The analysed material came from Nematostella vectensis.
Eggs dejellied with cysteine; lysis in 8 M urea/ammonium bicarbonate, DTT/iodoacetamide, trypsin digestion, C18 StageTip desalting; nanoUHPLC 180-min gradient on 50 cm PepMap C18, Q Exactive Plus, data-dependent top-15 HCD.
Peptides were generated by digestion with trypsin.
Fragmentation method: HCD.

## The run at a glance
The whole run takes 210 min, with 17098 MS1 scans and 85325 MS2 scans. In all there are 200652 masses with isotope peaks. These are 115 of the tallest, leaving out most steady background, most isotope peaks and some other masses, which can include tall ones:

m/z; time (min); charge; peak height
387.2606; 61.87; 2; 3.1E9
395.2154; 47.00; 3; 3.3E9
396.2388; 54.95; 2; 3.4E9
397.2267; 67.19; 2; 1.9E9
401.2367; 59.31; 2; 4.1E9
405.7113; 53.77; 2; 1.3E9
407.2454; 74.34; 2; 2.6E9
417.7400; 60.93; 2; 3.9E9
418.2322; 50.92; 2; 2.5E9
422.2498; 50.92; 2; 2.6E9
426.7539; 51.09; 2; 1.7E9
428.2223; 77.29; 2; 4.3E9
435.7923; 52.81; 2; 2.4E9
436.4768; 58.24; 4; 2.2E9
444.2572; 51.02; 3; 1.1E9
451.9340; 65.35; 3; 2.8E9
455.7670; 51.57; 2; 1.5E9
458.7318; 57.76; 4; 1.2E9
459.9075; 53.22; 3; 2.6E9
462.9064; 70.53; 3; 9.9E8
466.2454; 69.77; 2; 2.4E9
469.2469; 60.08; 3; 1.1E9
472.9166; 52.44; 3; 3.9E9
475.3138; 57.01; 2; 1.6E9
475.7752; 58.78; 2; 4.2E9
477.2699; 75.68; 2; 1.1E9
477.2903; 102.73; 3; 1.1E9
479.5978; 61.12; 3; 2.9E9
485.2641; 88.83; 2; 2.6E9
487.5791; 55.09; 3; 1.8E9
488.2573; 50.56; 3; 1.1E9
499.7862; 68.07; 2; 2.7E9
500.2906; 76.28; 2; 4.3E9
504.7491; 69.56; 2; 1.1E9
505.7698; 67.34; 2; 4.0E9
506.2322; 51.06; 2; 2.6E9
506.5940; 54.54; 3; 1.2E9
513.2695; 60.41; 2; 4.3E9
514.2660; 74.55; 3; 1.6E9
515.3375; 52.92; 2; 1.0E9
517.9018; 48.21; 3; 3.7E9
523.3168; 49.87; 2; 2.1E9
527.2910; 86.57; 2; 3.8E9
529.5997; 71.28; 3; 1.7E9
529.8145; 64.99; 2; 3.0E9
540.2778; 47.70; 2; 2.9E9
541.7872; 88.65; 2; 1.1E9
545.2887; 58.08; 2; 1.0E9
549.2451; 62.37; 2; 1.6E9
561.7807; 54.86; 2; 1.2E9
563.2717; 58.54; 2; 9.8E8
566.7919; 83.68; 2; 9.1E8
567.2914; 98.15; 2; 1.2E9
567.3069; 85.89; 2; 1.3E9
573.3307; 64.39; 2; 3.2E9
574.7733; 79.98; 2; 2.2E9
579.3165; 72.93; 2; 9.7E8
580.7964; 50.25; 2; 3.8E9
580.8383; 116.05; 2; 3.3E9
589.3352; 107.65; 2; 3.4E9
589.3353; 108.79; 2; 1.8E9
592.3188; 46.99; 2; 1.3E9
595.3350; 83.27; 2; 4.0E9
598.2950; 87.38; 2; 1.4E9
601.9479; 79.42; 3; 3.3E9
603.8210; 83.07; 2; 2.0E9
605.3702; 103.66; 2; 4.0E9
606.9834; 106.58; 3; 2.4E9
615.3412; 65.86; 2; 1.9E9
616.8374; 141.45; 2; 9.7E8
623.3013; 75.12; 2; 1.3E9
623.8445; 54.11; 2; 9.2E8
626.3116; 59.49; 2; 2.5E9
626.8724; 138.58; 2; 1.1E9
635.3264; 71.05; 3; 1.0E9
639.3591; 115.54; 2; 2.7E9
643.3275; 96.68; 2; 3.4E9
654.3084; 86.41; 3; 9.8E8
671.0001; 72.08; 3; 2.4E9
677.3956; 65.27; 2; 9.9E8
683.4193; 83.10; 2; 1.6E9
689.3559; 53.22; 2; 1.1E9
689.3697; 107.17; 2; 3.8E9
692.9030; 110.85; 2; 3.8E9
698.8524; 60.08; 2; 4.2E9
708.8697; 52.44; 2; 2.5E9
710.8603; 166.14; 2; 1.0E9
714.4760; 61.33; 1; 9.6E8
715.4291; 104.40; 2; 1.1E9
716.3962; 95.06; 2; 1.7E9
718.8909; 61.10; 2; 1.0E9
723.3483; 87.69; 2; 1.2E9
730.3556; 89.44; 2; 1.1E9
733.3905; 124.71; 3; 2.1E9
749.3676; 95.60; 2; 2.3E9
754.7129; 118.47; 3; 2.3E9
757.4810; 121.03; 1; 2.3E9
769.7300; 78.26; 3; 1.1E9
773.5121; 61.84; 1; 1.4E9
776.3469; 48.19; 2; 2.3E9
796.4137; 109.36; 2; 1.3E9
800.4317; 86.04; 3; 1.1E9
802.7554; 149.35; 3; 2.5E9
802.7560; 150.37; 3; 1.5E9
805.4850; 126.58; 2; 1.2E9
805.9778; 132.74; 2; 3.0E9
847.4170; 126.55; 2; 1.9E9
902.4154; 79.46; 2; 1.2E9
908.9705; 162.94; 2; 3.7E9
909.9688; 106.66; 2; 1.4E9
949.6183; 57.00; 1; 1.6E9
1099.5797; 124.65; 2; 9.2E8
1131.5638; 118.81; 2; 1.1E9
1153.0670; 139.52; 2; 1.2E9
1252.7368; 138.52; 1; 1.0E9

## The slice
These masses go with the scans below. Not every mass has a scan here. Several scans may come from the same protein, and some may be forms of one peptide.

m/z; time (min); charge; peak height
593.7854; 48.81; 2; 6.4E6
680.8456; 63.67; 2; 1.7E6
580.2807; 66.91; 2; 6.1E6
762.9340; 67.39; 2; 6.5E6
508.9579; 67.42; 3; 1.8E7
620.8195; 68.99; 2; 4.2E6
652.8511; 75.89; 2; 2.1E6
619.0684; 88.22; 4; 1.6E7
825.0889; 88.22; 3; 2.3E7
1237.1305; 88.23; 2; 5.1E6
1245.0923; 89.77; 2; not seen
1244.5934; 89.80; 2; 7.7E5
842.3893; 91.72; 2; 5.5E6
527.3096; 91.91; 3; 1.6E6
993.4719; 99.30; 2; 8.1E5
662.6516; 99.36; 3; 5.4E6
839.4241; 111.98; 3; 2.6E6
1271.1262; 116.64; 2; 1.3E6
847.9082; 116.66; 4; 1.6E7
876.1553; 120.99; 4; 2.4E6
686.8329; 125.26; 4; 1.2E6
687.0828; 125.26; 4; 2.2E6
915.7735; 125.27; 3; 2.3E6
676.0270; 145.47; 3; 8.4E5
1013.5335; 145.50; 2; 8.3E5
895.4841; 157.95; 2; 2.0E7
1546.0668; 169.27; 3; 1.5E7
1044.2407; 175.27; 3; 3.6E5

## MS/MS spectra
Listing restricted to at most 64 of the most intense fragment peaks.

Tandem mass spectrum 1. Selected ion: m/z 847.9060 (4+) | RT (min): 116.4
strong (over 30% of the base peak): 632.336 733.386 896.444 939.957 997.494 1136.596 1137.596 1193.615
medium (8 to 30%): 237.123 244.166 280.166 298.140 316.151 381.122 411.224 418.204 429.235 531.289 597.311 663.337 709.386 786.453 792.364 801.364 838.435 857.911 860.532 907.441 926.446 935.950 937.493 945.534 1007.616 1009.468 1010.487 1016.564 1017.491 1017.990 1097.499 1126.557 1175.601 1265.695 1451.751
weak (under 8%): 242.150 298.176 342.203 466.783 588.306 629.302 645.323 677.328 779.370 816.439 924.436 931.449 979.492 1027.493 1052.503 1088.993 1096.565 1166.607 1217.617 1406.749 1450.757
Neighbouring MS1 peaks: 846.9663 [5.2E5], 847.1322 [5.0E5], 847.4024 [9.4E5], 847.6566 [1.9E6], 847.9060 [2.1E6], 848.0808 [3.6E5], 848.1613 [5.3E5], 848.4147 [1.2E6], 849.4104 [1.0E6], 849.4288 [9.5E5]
Peaks accounted for: y5²⁺ = 298.18, y7 +GG = 709.39, y8 +E = 838.44, y9 +V = 937.49, y11 +TQ = 1166.61, y17²⁺ = 939.96, y17-NH3²⁺ = 931.45
Proposed sequence: EHYFDRGYVELTPPC[Carbamidomethyl]MVQTQVEGGSTLFK (low)
From: Asparagine--tRNA ligase, cytoplasmic (NEMVEDRAFT_v1g184858, A7S2H8), if the peptide is right

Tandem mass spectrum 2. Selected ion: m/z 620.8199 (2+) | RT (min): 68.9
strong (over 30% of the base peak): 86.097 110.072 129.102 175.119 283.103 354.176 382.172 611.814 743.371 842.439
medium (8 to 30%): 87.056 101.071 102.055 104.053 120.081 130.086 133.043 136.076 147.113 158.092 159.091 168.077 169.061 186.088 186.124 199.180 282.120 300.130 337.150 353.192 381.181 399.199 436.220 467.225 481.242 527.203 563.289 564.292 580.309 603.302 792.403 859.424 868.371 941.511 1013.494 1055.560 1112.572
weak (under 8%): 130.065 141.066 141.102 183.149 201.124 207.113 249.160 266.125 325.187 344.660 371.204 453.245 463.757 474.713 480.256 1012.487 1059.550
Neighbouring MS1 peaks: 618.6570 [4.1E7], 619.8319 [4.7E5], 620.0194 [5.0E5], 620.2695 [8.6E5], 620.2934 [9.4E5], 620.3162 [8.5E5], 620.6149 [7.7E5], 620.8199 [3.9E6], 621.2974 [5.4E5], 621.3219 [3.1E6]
Peaks accounted for: y1 +R = 175.12, y3 +YE = 467.23, y4 +L = 580.31, y5 +Y = 743.37, y6 +V = 842.44, y7 +V = 941.51, y8 +N = 1055.56, y9 +G = 1112.57, b2 +QG = 186.09, b3 +N = 300.13, b4 +V = 399.20, b2-H2O = 168.08, b2-NH3 = 169.06, b3-H2O = 282.12, b3-NH3 = 283.10, b4-NH3 = 382.17, b5-H2O = 480.26, b5-NH3 = 481.24, a1 = 101.07, a2 = 158.09, a4 = 371.20, p-H2O²⁺ = 611.81, imm. L/I = 86.10, imm. N = 87.06, imm. E = 102.06, imm. Y = 136.08
Proposed sequence: QGNVVYLYER (very high)
From: Methylcrotonoyl-CoA carboxylase subunit alpha, mitochondrial (NEMVEDRAFT_v1g162924, A7RUP0)

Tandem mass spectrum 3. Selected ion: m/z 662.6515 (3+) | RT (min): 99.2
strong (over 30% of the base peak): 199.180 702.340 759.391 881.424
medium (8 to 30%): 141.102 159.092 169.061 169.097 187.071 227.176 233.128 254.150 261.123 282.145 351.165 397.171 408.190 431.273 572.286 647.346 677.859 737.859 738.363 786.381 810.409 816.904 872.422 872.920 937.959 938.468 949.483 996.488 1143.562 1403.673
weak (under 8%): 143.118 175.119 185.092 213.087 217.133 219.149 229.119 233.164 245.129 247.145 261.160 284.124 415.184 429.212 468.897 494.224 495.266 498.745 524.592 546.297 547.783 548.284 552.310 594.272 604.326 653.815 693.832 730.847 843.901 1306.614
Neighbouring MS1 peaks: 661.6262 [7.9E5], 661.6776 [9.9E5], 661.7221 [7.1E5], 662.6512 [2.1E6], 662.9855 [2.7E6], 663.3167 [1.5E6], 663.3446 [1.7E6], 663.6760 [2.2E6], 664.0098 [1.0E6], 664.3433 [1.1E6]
Peaks accounted for: y3 +QRK = 431.27, y4 +D = 546.30, y5 +T = 647.35, y6 +Y = 810.41, y7 +W = 996.49, y7²⁺ = 498.75, y8 +F = 1143.56, y8²⁺ = 572.29, y9 +Y = 1306.61, y9²⁺ = 653.82, y10 +P = 1403.67, y10²⁺ = 702.34, y11²⁺ +A = 737.86, y12²⁺ +P = 786.38, y13²⁺ +D = 843.90, b2 +EG = 187.07, b4 +ID = 415.18, y10-NH3²⁺ = 693.83, b2-H2O = 169.06, b3-H2O = 282.15, b4-H2O = 397.17, b5-H2O = 494.22, int. DPA = 284.12, int. PYF = 408.19, int. PAPY = 429.21, int. PYFW = 594.27, imm. W = 159.09, y11²⁺+i = 738.36
Proposed sequence: EGIDPAPYFWYTDQRK (very high)
From: Asparagine--tRNA ligase, cytoplasmic (NEMVEDRAFT_v1g184858, A7S2H8)

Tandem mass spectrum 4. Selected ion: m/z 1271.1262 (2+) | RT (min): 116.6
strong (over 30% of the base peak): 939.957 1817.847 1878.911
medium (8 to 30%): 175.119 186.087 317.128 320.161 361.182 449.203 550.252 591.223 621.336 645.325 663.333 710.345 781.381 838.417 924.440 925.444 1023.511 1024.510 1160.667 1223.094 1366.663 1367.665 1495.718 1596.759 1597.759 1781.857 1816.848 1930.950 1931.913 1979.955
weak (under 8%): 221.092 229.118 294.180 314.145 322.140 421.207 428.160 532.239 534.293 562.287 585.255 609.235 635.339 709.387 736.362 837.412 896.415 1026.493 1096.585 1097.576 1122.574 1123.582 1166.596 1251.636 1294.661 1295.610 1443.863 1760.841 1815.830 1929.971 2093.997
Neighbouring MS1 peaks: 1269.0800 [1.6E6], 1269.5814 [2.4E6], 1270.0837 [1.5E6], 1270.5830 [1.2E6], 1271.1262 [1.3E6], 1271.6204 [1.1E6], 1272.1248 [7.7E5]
Peaks accounted for: y2 +FK = 294.18, y7 = 709.39, y11 = 1166.60, y12 +Q = 1294.66, y16 = 1781.86, y17 +P = 1878.91, y17²⁺ = 939.96, y18 +T = 1979.96, b2 +GY = 221.09, b3 +V = 320.16, b4 +E = 449.20, b5 +L = 562.29, b6 +T = 663.33, y6-NH3 = 635.34, b6-H2O = 645.33, b16-NH3 = 1815.83, a4 = 421.21, a5 = 534.29, int. PPC[Carbamidomethyl]MV = 585.26
Proposed sequence: GYVELTPPC[Carbamidomethyl]MVQTQVEGGSTLFK (very high)
From: Asparagine--tRNA ligase, cytoplasmic (NEMVEDRAFT_v1g184858, A7S2H8)

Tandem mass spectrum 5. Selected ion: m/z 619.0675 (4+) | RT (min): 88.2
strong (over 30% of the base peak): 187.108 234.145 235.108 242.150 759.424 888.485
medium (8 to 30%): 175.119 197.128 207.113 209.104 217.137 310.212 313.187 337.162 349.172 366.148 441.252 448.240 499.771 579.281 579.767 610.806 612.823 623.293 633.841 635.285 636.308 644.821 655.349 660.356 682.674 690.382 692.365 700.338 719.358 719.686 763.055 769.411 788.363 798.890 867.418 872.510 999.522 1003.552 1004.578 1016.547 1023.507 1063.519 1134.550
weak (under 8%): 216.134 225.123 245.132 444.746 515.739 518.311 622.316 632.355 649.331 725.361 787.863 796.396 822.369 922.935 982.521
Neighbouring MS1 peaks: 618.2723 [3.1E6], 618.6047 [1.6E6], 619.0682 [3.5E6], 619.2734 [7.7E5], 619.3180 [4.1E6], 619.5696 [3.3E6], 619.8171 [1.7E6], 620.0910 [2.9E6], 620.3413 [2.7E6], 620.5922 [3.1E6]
Peaks accounted for: y2 +SK = 234.15, y3 +D = 349.17, y4 +V = 448.24, y5 +M = 579.28, y6 +I = 692.37, y8 +PV = 888.49, y8²⁺ = 444.75, y9 +Q = 1016.55, y11²⁺ +AH = 612.82, y15²⁺ = 798.89, y16²⁺ +H = 867.42, y19²⁺ +ALQ = 1023.51, y19³⁺ = 682.67, y20³⁺ +Q = 725.36, y21³⁺ +L = 763.06, b2 +SV = 187.11, y2-H2O = 216.13, y9-NH3 = 999.52, y9-H2O²⁺ = 499.77, y17-NH3²⁺ = 922.94, int. PV = 197.13, int. HA = 209.10, int. IM-CO = 217.14, int. LQ = 242.15, int. IM = 245.13, int. PVI = 310.21, int. LQA = 313.19, int. QHA = 337.16, int. PVIM = 441.25, int. PVIMVD = 655.35
Proposed sequence: SVLQALQHAEGDAHQPVIMVDSK (very high)
From: Asparagine--tRNA ligase, cytoplasmic (NEMVEDRAFT_v1g184858, A7S2H8)

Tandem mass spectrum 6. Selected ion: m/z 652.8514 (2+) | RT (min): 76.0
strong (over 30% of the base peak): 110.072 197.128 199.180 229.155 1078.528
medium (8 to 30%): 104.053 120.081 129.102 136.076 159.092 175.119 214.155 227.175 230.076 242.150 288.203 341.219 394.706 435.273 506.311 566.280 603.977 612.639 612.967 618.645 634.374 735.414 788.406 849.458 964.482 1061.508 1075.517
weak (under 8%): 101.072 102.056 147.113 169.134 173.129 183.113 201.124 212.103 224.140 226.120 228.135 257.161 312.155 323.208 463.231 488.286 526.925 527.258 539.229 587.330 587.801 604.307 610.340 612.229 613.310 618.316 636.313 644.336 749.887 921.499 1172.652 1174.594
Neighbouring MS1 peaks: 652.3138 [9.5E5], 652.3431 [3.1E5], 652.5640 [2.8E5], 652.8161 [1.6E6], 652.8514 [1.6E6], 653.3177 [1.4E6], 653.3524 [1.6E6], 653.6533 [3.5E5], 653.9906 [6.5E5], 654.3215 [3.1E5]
Peaks accounted for: y1 +R = 175.12, y2 +L = 288.20, y3 +F = 435.27, y4 +A = 506.31, y5 +Q = 634.37, y6 +T = 735.41, y7 +N = 849.46, y8 +D = 964.48, y9 +N = 1078.53, b2 +LI = 227.18, b3 +N = 341.22, y9-NH3 = 1061.51, y10-NH3 = 1174.59, y10-NH3²⁺ = 587.80, b3-H2O = 323.21, a2 = 199.18, p-NH3²⁺ = 644.34, int. IN = 228.14, int. ND = 230.08, imm. Q = 101.07, imm. F = 120.08
Proposed sequence: LINDNTQAFLR (very high)
From: J domain-containing protein (NEMVEDRAFT_v1g174406, A7SUB0)

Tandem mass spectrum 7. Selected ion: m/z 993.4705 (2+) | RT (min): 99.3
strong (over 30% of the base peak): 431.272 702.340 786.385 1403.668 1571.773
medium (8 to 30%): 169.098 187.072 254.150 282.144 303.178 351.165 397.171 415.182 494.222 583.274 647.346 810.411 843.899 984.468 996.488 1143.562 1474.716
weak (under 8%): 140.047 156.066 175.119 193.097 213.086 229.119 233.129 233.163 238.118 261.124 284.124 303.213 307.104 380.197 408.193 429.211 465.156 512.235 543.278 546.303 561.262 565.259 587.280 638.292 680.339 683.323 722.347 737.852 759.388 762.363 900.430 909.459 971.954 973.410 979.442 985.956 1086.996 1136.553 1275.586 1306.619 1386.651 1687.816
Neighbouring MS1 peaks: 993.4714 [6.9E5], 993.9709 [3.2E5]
Same neutral mass as scan 3, at another charge and at about the same time. The peaks in common include scan 3's y7, y8, y9, y10, y10²⁺, y11²⁺, y12²⁺ and y13²⁺.
Peaks accounted for: y2 +RK = 303.21, y3 +Q = 431.27, y4 +D = 546.30, y5 +T = 647.35, y6 +Y = 810.41, y7 +W = 996.49, y8 +F = 1143.56, y9 +Y = 1306.62, y10 +P = 1403.67, y10²⁺ = 702.34, y11 +A = 1474.72, y11²⁺ = 737.85, y12 +P = 1571.77, y12²⁺ = 786.39, y13²⁺ +D = 843.90, y14²⁺ +I = 900.43, b2 +EG = 187.07, b4 +ID = 415.18, b5 +P = 512.24, b6 +A = 583.27, y10-NH3 = 1386.65, b3-H2O = 282.14, b4-H2O = 397.17, b5-H2O = 494.22, b6-H2O = 565.26, p-H2O²⁺ = 984.47, int. PA = 169.10, int. DP = 213.09, int. ID = 229.12, int. PY-CO = 233.13, int. PY = 261.12, int. DPA = 284.12, int. PYF = 408.19, int. PAPY = 429.21, int. PAPYFW = 762.36
Proposed sequence: EGIDPAPYFWYTDQRK (very high)
From: Asparagine--tRNA ligase, cytoplasmic (NEMVEDRAFT_v1g184858, A7S2H8)

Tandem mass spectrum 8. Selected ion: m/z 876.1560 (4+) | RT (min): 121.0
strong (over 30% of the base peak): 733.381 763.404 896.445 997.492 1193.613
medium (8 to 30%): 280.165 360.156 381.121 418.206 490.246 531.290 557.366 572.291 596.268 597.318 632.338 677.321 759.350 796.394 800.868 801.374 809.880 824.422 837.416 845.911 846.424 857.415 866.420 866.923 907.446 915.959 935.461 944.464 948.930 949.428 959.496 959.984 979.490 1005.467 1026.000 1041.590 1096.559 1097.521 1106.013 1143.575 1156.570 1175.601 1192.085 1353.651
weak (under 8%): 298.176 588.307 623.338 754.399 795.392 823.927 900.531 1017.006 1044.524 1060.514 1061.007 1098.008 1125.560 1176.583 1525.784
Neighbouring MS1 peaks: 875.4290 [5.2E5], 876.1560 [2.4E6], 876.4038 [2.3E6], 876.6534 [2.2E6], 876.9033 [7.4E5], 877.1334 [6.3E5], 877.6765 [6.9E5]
Peaks accounted for: no assignments
Proposed sequence: none found

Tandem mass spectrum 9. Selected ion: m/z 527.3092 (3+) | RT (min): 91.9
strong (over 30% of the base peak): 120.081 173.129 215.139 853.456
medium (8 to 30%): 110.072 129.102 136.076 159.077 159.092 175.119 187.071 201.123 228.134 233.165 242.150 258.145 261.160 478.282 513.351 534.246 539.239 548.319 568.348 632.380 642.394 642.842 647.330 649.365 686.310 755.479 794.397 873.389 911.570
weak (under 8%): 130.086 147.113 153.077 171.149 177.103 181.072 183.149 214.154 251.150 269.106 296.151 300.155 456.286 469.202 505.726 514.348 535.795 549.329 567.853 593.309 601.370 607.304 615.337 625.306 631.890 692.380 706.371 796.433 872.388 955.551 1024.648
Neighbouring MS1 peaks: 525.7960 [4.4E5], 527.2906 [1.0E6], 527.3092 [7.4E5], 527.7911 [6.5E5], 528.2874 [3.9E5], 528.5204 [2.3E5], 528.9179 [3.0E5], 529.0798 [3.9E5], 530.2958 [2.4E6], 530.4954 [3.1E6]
Peaks accounted for: y1 +R = 175.12, y4 +PIK = 513.35, y5 +E = 642.39, y6 +I = 755.48, y8 +GV = 911.57, y8²⁺ = 456.29, y9 +L = 1024.65, b2 +DA = 187.07, b3 +L = 300.16, y10-H2O²⁺ = 567.85, y10-NH3²⁺ = 568.35, y11-NH3²⁺ = 632.38, a2 = 159.08
Proposed sequence: DALQQLGVIEPIKR (very high)
From: J domain-containing protein (NEMVEDRAFT_v1g174406, A7SUB0)

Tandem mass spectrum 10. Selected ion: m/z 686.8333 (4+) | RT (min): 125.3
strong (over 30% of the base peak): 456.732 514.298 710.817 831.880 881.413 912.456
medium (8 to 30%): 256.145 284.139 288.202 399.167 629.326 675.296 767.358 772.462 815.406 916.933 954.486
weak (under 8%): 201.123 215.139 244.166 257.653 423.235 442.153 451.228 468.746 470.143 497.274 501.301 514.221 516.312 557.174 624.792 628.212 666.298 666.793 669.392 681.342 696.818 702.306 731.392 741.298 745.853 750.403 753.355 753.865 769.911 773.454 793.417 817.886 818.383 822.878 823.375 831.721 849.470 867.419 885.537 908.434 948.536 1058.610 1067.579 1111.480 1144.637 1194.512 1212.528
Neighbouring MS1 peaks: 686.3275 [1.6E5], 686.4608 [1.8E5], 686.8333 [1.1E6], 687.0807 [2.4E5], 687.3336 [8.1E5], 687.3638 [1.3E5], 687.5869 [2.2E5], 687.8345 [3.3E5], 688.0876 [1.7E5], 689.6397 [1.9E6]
Peaks accounted for: y2 +LR = 288.20, y4 +PE = 514.30, y4²⁺ = 257.65, y5 +D = 629.33, y6 +W = 815.41, y7 +P = 912.46, y7²⁺ = 456.73, b4 = 470.14, b5 +S = 557.17, b6 +A = 628.21, b7 +I = 741.30, b10 +EQL = 1111.48, b11 +T = 1212.53, b12²⁺ +H = 675.30, b13²⁺ +A = 710.82, b14²⁺ +I = 767.36, b15²⁺ +E = 831.88, b16²⁺ +V = 881.41, b17²⁺ +A = 916.93, y4-NH3 = 497.27, b11-H2O = 1194.51, b12-H2O²⁺ = 666.30, b13-NH3²⁺ = 702.31, b15-H2O²⁺ = 822.88, a4 = 442.15, int. LT = 215.14, int. PW-CO = 256.15, int. PW = 284.14, int. PWD = 399.17, int. LTHA = 423.24, int. HAIE = 451.23
Proposed sequence: GDC[Carbamidomethyl]HSAIEQLTHAIEVAPWDPELR (very high)
From: J domain-containing protein (NEMVEDRAFT_v1g174406, A7SUB0)

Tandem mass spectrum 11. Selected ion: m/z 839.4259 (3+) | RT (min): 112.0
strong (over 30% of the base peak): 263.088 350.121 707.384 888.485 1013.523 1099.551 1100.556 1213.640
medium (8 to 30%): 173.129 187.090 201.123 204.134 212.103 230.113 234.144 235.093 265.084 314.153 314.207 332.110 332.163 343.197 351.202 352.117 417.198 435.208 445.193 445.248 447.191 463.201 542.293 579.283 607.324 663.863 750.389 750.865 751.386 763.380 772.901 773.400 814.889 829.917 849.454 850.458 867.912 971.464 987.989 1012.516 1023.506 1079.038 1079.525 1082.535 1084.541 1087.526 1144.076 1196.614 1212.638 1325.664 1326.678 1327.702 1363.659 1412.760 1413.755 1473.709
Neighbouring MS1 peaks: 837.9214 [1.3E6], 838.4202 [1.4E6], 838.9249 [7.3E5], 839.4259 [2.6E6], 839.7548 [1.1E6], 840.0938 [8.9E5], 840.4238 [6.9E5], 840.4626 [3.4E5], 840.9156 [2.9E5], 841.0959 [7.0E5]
Against scan 5, the neutral mass is about 43.01 Da heavier. The peaks in common include scan 5's y2, y5, y8 and y19²⁺.
Peaks accounted for: y2 +SK = 234.14, y5 +MVD = 579.28, y8 +PVI = 888.49, y18²⁺ = 987.99, y19²⁺ +A = 1023.51, y20²⁺ +Q = 1087.53, y21²⁺ +L = 1144.08, b2 +[Carbamyl]-SV = 230.11, b3 +L = 343.20, b5 +QA = 542.29, b13 = 1363.66, b14²⁺ +H = 750.87, b15²⁺ +Q = 814.89, b20²⁺ = 1084.54, b2-H2O = 212.10
Proposed sequence: [Carbamyl]-SVLQALQHAEGDAHQPVIMVDSK (moderate)
From: Asparagine--tRNA ligase, cytoplasmic (NEMVEDRAFT_v1g184858, A7S2H8), if the peptide is right

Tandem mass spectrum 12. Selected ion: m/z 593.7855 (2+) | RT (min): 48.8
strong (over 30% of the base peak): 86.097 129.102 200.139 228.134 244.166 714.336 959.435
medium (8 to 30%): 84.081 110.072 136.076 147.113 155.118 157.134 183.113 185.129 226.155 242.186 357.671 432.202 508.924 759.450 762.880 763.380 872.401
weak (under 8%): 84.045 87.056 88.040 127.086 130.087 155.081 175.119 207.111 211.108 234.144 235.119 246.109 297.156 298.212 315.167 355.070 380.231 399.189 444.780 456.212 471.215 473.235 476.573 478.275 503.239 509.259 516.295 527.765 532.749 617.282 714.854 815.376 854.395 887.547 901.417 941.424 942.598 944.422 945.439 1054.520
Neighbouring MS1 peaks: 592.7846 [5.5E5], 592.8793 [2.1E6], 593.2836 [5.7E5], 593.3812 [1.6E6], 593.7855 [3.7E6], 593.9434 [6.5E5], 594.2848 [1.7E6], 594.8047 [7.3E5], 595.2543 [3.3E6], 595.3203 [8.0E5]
Peaks accounted for: y1 +R = 175.12, y3 +PC[Carbamidomethyl] = 432.20, y4 +A = 503.24, y5 +N = 617.28, y6 +P = 714.34, y6²⁺ = 357.67, y7 +T = 815.38, y8 +G = 872.40, y9 +S = 959.44, b2 +NL = 228.13, b3 +S = 315.17, b5 +GT = 473.24, y7-H2O²⁺ = 399.19, y8-H2O = 854.40, y9-H2O = 941.42, y9-H2O²⁺ = 471.22, b2-NH3 = 211.11, b3-H2O = 297.16, b5-NH3 = 456.21, a1 = 87.06, a2 = 200.14, int. SGT = 246.11, imm. L/I = 86.10
Proposed sequence: NLSGTPNAPC[Carbamidomethyl]R (very high)
From: Transmembrane 9 superfamily member (NEMVEDRAFT_v1g188125, A7SCC5)

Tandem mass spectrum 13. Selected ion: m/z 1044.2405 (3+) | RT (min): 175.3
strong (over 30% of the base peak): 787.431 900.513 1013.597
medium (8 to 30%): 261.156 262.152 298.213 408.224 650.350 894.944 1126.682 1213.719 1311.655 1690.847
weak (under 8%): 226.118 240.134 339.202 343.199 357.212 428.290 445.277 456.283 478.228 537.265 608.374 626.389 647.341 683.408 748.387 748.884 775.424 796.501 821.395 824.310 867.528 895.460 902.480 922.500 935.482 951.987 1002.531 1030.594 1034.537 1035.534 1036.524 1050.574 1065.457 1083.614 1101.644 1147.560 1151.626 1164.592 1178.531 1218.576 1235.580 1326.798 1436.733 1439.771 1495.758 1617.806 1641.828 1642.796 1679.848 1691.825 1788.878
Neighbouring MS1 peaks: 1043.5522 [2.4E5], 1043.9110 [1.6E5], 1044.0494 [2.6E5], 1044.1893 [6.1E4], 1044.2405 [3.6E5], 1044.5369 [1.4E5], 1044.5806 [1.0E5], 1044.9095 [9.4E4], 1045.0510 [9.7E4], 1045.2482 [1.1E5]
Peaks accounted for: no assignments
Proposed sequence: none found
Several fragments fit a peptide of similar m/z: LAIFSDKFQTGLDLEFNK [z=2] - y2 = 261.16, b3 = 298.21, y3 = 408.22, y4 = 537.27, b6 = 647.34, y5 = 650.35, b8 = 922.50, y8 = 935.48, y10 = 1164.59, y11 = 1311.66, b13 = 1436.73, y15 = 1788.88

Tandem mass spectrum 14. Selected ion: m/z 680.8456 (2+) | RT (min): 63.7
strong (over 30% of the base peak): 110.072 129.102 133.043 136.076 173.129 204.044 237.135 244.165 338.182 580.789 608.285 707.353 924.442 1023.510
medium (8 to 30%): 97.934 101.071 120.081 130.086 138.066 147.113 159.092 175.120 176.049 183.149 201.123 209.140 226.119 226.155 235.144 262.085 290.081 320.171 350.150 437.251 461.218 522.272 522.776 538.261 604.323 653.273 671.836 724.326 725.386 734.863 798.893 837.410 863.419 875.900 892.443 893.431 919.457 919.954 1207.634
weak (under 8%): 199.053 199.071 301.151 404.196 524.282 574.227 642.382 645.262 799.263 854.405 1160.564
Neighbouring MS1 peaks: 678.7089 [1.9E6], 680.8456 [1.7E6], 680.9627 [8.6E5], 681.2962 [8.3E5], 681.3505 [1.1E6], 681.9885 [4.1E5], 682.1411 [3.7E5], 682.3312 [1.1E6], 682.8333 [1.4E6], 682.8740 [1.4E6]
Peaks accounted for: y1 +R = 175.12, y4 +EAY = 538.26, y6 +AD = 724.33, y7 +L = 837.41, y8 +S = 924.44, y10 +HV = 1160.56, y10²⁺ = 580.79, b2 +SL = 201.12, b3 +H = 338.18, b4 +V = 437.25, b5 +S = 524.28, b10 = 1023.51, b3-H2O = 320.17, a2 = 173.13, p-H2O²⁺ = 671.84, int. HV-CO = 209.14, int. HV = 237.14, imm. H = 110.07, imm. Y = 136.08
Proposed sequence: SLHVSLADEAYR (very high)
From: Methylcrotonoyl-CoA carboxylase subunit alpha, mitochondrial (NEMVEDRAFT_v1g162924, A7RUP0)

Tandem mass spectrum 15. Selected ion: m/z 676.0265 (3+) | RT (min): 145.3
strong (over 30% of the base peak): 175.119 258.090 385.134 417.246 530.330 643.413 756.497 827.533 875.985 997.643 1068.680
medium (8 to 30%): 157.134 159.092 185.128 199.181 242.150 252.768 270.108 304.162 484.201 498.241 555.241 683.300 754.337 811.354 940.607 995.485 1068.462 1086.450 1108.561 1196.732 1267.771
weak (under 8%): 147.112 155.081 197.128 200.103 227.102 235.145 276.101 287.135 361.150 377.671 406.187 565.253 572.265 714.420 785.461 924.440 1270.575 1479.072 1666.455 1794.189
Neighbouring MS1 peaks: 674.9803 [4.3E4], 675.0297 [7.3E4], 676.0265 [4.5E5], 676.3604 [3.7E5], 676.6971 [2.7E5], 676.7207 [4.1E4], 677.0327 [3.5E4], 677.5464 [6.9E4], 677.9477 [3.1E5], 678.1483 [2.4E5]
Peaks accounted for: y1 +R = 175.12, y2 +E = 304.16, y3 +L = 417.25, y4 +L = 530.33, y5 +L = 643.41, y6 +L = 756.50, y7 +A = 827.53, y8 +L = 940.61, y9 +G = 997.64, y10 +A = 1068.68, y11 +Q = 1196.73, y12 +A = 1267.77, y17²⁺ = 875.99, b3 +GSM = 276.10, b12 = 1086.45, b14 +LA = 1270.58, y2-NH3 = 287.14, b3-H2O = 258.09, int. PG = 155.08, int. LA-CO = 157.13, int. LA = 185.13, int. AQ = 200.10, int. AGL = 242.15, int. PGD = 270.11, int. PGDD = 385.13, int. PGDDV = 484.20, int. PGDDVA = 555.24
Proposed sequence: GSMPGDDVAQAGLALLLLER (very high)
From: Methylcrotonoyl-CoA carboxylase subunit alpha, mitochondrial (NEMVEDRAFT_v1g162924, A7RUP0)

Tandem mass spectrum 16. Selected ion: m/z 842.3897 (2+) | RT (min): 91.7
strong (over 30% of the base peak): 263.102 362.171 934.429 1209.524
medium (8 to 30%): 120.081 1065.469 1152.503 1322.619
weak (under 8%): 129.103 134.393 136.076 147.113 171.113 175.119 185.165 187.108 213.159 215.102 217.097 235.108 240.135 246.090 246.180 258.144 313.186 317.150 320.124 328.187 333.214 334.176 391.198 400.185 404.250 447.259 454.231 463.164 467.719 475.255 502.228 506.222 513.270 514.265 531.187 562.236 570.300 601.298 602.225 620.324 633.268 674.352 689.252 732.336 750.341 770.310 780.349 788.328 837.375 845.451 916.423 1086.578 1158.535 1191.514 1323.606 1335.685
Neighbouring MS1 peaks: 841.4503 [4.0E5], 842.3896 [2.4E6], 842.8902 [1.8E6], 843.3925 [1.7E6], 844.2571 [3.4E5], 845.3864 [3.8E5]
Peaks accounted for: y1 +K = 147.11, y2 +V = 246.18, y3 +S = 333.21, y4 +A = 404.25, y6 +SE = 620.32, y7 +C[Carbamidomethyl] = 780.35, y8 +G = 837.38, y9 +P = 934.43, y9²⁺ = 467.72, y10 +M = 1065.47, y11 +S = 1152.50, y12 +G = 1209.52, b2 +FD = 263.10, b3 +V = 362.17, b4 +L = 475.26, b7 +GSM = 750.34, y1-H2O = 129.10, y9-H2O = 916.42, y12-H2O = 1191.51, b5-H2O = 514.27, b6-H2O = 601.30, b7-H2O = 732.34, a2 = 235.11, a3 = 334.18, a4 = 447.26, int. LG = 171.11, int. VL-CO = 185.17, int. SV = 187.11, int. VL = 213.16, int. DV = 215.10, int. LGS-H2O = 240.14, int. LGS = 258.14, int. DVL = 328.19, int. PGC[Carbamidomethyl]SE = 531.19, int. PGC[Carbamidomethyl]SEA = 602.23, imm. F = 120.08
Proposed sequence: FDVLGSMPGC[Carbamidomethyl]SEASVK (very high)
From: CUB domain-containing protein (NEMVEDRAFT_v1g201700, A7RT04)

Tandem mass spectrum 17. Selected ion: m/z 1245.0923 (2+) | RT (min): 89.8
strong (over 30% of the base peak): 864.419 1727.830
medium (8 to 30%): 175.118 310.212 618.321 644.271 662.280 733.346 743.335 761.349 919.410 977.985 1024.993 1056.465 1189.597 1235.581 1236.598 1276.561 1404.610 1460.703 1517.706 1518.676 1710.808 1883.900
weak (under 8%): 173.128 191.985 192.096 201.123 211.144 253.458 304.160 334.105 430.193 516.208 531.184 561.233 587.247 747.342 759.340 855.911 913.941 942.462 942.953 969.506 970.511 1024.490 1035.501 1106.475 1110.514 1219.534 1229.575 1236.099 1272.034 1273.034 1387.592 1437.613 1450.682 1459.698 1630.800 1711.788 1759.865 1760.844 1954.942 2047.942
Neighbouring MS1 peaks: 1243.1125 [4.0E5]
Peaks accounted for: y1 +R = 175.12, y2 +E = 304.16, y5 +QSV = 618.32, y6 +D = 733.35, y8 +GE = 919.41, y9 +H = 1056.47, y10 +Y = 1219.53, y11 +G = 1276.56, y12 +Q = 1404.61, y13 +I = 1517.71, y13²⁺ = 759.34, y14 +I = 1630.80, y15 +P = 1727.83, y15²⁺ = 864.42, y16²⁺ +V = 913.94, y17 +G = 1883.90, y17²⁺ = 942.46, y18 +A = 1954.94, y18²⁺ = 977.99, y19²⁺ +D = 1035.50, b2 +SI = 201.12, b7 = 662.28, b8 +V = 761.35, y12-NH3 = 1387.59, y15-NH3 = 1710.81, y15-NH3²⁺ = 855.91, b5-H2O = 516.21, b6-H2O = 587.25, b7-H2O = 644.27, b8-H2O = 743.34, a2 = 173.13, p-H2O²⁺ = 1235.58, int. PI = 211.14, int. VPI = 310.21, int. MSD = 334.11, int. DQSV = 430.19
Proposed sequence: SIMSDAGVPIIQGYHGEDQSVER as its M+1 isotope (very high)
From: Methylcrotonoyl-CoA carboxylase subunit alpha, mitochondrial (NEMVEDRAFT_v1g162924, A7RUP0)

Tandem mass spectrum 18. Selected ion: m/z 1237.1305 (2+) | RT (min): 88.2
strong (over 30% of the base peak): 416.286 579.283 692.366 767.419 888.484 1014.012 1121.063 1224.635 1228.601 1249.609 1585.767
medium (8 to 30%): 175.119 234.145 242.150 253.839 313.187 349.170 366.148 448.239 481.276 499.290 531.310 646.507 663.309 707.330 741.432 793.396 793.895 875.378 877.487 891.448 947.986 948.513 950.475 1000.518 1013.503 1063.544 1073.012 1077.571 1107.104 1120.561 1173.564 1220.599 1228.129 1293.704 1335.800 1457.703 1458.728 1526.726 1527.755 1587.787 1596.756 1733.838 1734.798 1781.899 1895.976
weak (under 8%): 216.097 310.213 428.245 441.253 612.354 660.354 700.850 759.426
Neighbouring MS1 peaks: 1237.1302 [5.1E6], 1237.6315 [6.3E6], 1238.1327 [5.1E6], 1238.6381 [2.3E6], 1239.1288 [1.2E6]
The same neutral mass as scan 5, in a different charge state and at about the same time. Shared peaks include that scan's y2, y3, y4, y5, y6 and y8.
Peaks accounted for: y2 +SK = 234.15, y3 +D = 349.17, y4 +V = 448.24, y5 +M = 579.28, y6 +I = 692.37, y8 +PV = 888.48, y11 +AHQ = 1224.64, y15 = 1596.76, y16 +H = 1733.84, b4 = 428.25, b5 +A = 499.29, b8 +LQH = 877.49, b9 +A = 948.51, b10 +E = 1077.57, b12 +GD = 1249.61, b14 +AH = 1457.70, b15 +Q = 1585.77, b15²⁺ = 793.40, b17 +PV = 1781.90, b17²⁺ = 891.45, b18²⁺ +I = 947.99, b19²⁺ +M = 1013.50, b21²⁺ +VD = 1120.56, b5-H2O = 481.28, p-H2O²⁺ = 1228.13, p-NH3²⁺ = 1228.60, int. LQ = 242.15, int. PVI = 310.21, int. LQA = 313.19, int. PVIM = 441.25, b15²⁺+i = 793.90
Proposed sequence: SVLQALQHAEGDAHQPVIMVDSK (very high)
From: Asparagine--tRNA ligase, cytoplasmic (NEMVEDRAFT_v1g184858, A7S2H8)

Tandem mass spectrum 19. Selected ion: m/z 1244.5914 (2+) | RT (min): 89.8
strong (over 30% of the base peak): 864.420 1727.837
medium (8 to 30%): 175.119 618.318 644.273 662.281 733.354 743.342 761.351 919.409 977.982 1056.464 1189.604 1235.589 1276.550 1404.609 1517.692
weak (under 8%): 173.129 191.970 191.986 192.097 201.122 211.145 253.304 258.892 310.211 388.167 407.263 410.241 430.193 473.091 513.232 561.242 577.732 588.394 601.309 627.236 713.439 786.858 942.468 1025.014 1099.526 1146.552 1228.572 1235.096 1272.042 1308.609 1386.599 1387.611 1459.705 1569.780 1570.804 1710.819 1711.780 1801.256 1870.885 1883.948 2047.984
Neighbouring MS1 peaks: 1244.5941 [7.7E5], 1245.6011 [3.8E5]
Peaks accounted for: y1 +R = 175.12, y5 = 618.32, y6 +D = 733.35, y8 +GE = 919.41, y9 +H = 1056.46, y11 +GY = 1276.55, y12 +Q = 1404.61, y13 +I = 1517.69, y15 +PI = 1727.84, y15²⁺ = 864.42, y17 +GV = 1883.95, y17²⁺ = 942.47, y18²⁺ +A = 977.98, b2 +SI = 201.12, b7 = 662.28, b8 +V = 761.35, b15 = 1569.78, b18 +GED = 1870.89, y12-H2O = 1386.60, y15-NH3 = 1710.82, b7-H2O = 644.27, b8-H2O = 743.34, a2 = 173.13, p-H2O²⁺ = 1235.59, int. PI = 211.15, int. VPI = 310.21, int. DQSV = 430.19, y12-H2O+i = 1387.61
Proposed sequence: SIMSDAGVPIIQGYHGEDQSVER (very high)
From: Methylcrotonoyl-CoA carboxylase subunit alpha, mitochondrial (NEMVEDRAFT_v1g162924, A7RUP0)

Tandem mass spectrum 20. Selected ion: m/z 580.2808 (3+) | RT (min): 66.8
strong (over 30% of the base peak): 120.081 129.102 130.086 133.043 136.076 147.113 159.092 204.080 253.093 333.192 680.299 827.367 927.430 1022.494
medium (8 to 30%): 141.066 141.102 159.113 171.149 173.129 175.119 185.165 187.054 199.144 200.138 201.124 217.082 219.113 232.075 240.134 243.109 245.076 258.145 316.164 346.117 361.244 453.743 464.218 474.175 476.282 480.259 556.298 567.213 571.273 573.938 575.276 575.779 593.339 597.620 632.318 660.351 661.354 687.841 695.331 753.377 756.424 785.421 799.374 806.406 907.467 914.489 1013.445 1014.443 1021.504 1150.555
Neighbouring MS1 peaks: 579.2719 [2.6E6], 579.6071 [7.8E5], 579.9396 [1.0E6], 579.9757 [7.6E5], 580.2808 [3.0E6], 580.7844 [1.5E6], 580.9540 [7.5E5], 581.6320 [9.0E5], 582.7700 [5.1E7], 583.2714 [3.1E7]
Peaks accounted for: no assignments
Proposed sequence: unassigned

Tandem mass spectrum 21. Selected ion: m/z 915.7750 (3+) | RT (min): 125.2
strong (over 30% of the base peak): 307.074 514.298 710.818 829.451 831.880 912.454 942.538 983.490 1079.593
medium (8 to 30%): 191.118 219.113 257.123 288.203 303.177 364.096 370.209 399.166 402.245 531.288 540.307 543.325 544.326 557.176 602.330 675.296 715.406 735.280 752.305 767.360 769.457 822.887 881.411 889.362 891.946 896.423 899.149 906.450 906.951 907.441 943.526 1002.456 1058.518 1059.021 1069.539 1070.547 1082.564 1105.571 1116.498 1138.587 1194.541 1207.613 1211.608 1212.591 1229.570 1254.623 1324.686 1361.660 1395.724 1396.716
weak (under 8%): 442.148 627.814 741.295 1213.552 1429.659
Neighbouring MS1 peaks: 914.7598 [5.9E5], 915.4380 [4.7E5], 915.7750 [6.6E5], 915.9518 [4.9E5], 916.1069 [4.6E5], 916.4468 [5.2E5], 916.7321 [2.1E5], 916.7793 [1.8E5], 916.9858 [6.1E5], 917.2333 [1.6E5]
Peaks accounted for: y2 +LR = 288.20, y4 +PE = 514.30, y7 +PWD = 912.45, y8 +A = 983.49, y9 +V = 1082.56, y10 +E = 1211.61, y11 +I = 1324.69, y12 +A = 1395.72, b5 = 557.18, b7 +AI = 741.30, b12²⁺ = 675.30, b13²⁺ +A = 710.82, b14²⁺ +I = 767.36, b15²⁺ +E = 831.88, b16²⁺ +V = 881.41, b15-H2O²⁺ = 822.89, int. PWD = 399.17, y12+i = 1396.72
Proposed sequence: GDC[Carbamidomethyl]HSAIEQLTHAIEVAPWDPELR as its M+1 isotope (high)
From: J domain-containing protein (NEMVEDRAFT_v1g174406, A7SUB0)

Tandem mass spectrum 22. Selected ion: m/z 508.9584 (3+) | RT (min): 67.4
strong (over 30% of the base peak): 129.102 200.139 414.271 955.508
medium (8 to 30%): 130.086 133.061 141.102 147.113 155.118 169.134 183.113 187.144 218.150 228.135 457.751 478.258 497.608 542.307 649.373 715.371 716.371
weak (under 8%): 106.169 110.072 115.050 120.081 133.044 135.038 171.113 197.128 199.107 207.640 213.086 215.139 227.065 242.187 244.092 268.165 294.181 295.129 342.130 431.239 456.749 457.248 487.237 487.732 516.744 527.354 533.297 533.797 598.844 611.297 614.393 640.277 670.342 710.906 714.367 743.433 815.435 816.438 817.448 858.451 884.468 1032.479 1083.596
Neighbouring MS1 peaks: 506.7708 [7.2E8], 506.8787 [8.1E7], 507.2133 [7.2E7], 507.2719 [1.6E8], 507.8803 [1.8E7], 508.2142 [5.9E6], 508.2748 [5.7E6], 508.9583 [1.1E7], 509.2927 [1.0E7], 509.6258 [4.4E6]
Peaks accounted for: y1 +K = 147.11, y2 +A = 218.15, y4 +PV = 414.27, y4²⁺ = 207.64, y5 +L = 527.35, y6 +S = 614.39, y7 +E = 743.43, y8 +D = 858.45, y9 +P = 955.51, y9²⁺ = 478.26, y10 +K = 1083.60, y10²⁺ = 542.31, y11²⁺ +I = 598.84, y12²⁺ +T = 649.37, b2 +NI = 228.14, y1-H2O = 129.10, y1-NH3 = 130.09, y10-H2O²⁺ = 533.30, y10-NH3²⁺ = 533.80, a2 = 200.14, int. PV-CO = 169.13, int. VA = 171.11, int. IT-CO = 187.14, int. PV = 197.13, int. PD = 213.09, int. IT = 215.14, int. IK = 242.19, int. PVA = 268.17, int. PDE = 342.13
Proposed sequence: NITIKPDESLPVAK (very high)
From: Asparagine--tRNA ligase, cytoplasmic (NEMVEDRAFT_v1g184858, A7S2H8)

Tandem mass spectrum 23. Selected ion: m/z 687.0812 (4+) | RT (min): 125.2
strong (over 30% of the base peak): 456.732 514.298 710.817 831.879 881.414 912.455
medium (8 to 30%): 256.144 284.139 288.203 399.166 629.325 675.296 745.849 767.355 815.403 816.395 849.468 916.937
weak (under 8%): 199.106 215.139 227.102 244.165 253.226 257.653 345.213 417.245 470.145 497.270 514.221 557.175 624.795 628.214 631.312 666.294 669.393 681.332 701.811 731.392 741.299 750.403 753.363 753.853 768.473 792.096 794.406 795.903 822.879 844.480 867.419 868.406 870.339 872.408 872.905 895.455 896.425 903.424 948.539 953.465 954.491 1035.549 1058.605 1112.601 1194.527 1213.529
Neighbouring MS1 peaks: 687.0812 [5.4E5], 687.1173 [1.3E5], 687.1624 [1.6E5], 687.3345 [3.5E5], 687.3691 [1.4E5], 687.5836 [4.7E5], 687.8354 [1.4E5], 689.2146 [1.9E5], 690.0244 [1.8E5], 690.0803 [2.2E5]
Peaks accounted for: y2 +LR = 288.20, y3 +E = 417.25, y4 +P = 514.30, y4²⁺ = 257.65, y5 +D = 629.33, y6 +W = 815.40, y7 +P = 912.46, y7²⁺ = 456.73, y23³⁺ = 896.43, b4 = 470.15, b5 +S = 557.18, b6 +A = 628.21, b7 +I = 741.30, b8 +E = 870.34, b12²⁺ = 675.30, b13²⁺ +A = 710.82, b14²⁺ +I = 767.36, b15²⁺ +E = 831.88, b16²⁺ +V = 881.41, b17²⁺ +A = 916.94, y4-NH3 = 497.27, b11-H2O = 1194.53, b12-H2O²⁺ = 666.29, b13-H2O²⁺ = 701.81, b15-H2O²⁺ = 822.88, b16-H2O²⁺ = 872.41, b16-NH3²⁺ = 872.91, int. PE-CO = 199.11, int. LT = 215.14, int. PE = 227.10, int. PW-CO = 256.14, int. PW = 284.14, int. PWD = 399.17
Proposed sequence: GDC[Carbamidomethyl]HSAIEQLTHAIEVAPWDPELR as its M+1 isotope (very high)
From: J domain-containing protein (NEMVEDRAFT_v1g174406, A7SUB0)

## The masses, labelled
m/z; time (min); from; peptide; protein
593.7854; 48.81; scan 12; NLSGTPNAPC[Carbamidomethyl]R; Transmembrane 9 superfamily member (A7SCC5)
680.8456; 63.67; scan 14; SLHVSLADEAYR; Methylcrotonoyl-CoA carboxylase subunit alpha, mitochondrial (A7RUP0)
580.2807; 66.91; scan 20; no label; -
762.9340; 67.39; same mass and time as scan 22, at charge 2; NITIKPDESLPVAK; Asparagine--tRNA ligase, cytoplasmic (A7S2H8)
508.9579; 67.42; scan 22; NITIKPDESLPVAK; Asparagine--tRNA ligase, cytoplasmic (A7S2H8)
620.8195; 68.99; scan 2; QGNVVYLYER; Methylcrotonoyl-CoA carboxylase subunit alpha, mitochondrial (A7RUP0)
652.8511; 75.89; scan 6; LINDNTQAFLR; J domain-containing protein (A7SUB0)
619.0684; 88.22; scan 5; SVLQALQHAEGDAHQPVIMVDSK; Asparagine--tRNA ligase, cytoplasmic (A7S2H8)
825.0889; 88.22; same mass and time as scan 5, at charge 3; SVLQALQHAEGDAHQPVIMVDSK; Asparagine--tRNA ligase, cytoplasmic (A7S2H8)
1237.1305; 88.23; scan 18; SVLQALQHAEGDAHQPVIMVDSK; Asparagine--tRNA ligase, cytoplasmic (A7S2H8)
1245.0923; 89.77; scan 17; SIMSDAGVPIIQGYHGEDQSVER as its M+1 isotope; Methylcrotonoyl-CoA carboxylase subunit alpha, mitochondrial (A7RUP0)
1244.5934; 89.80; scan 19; SIMSDAGVPIIQGYHGEDQSVER; Methylcrotonoyl-CoA carboxylase subunit alpha, mitochondrial (A7RUP0)
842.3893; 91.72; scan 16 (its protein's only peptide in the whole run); FDVLGSMPGC[Carbamidomethyl]SEASVK; CUB domain-containing protein (A7RT04) (rests on one peptide)
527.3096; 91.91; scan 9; DALQQLGVIEPIKR; J domain-containing protein (A7SUB0)
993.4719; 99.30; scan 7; EGIDPAPYFWYTDQRK; Asparagine--tRNA ligase, cytoplasmic (A7S2H8)
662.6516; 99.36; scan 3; EGIDPAPYFWYTDQRK; Asparagine--tRNA ligase, cytoplasmic (A7S2H8)
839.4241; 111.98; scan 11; [Carbamyl]-SVLQALQHAEGDAHQPVIMVDSK (uncertain); Asparagine--tRNA ligase, cytoplasmic (A7S2H8), if the peptide is right
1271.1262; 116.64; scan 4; GYVELTPPC[Carbamidomethyl]MVQTQVEGGSTLFK; Asparagine--tRNA ligase, cytoplasmic (A7S2H8)
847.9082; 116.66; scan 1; EHYFDRGYVELTPPC[Carbamidomethyl]MVQTQVEGGSTLFK (uncertain); Asparagine--tRNA ligase, cytoplasmic (A7S2H8), if the peptide is right
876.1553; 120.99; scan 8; no label; -
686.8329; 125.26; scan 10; GDC[Carbamidomethyl]HSAIEQLTHAIEVAPWDPELR; J domain-containing protein (A7SUB0)
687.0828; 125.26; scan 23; GDC[Carbamidomethyl]HSAIEQLTHAIEVAPWDPELR as its M+1 isotope; J domain-containing protein (A7SUB0)
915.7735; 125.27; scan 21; GDC[Carbamidomethyl]HSAIEQLTHAIEVAPWDPELR as its M+1 isotope; J domain-containing protein (A7SUB0)
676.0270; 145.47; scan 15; GSMPGDDVAQAGLALLLLER; Methylcrotonoyl-CoA carboxylase subunit alpha, mitochondrial (A7RUP0)
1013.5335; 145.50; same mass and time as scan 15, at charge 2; GSMPGDDVAQAGLALLLLER; Methylcrotonoyl-CoA carboxylase subunit alpha, mitochondrial (A7RUP0)
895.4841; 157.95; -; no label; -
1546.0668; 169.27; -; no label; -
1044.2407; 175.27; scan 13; no label; -

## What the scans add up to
- Scans 2, 14, 15, 17 and 19: 4 peptides of Methylcrotonoyl-CoA carboxylase subunit alpha, mitochondrial (NEMVEDRAFT_v1g162924, A7RUP0). These scans cover residues 72-83, 154-176, 251-260 and 487-506 of its 711 residues.
- Scans 3, 4, 5, 7, 18 and 22: 4 peptides of Asparagine--tRNA ligase, cytoplasmic (NEMVEDRAFT_v1g184858, A7S2H8). These scans cover residues 45-67, 118-131, 282-304 and 508-523 of its 564 residues. Scans 1 and 11 may belong here too.
- Scans 6, 9, 10, 21 and 23: 3 peptides of J domain-containing protein (NEMVEDRAFT_v1g174406, A7SUB0). These scans cover residues 98-111, 123-146 and 172-182 of its 449 residues.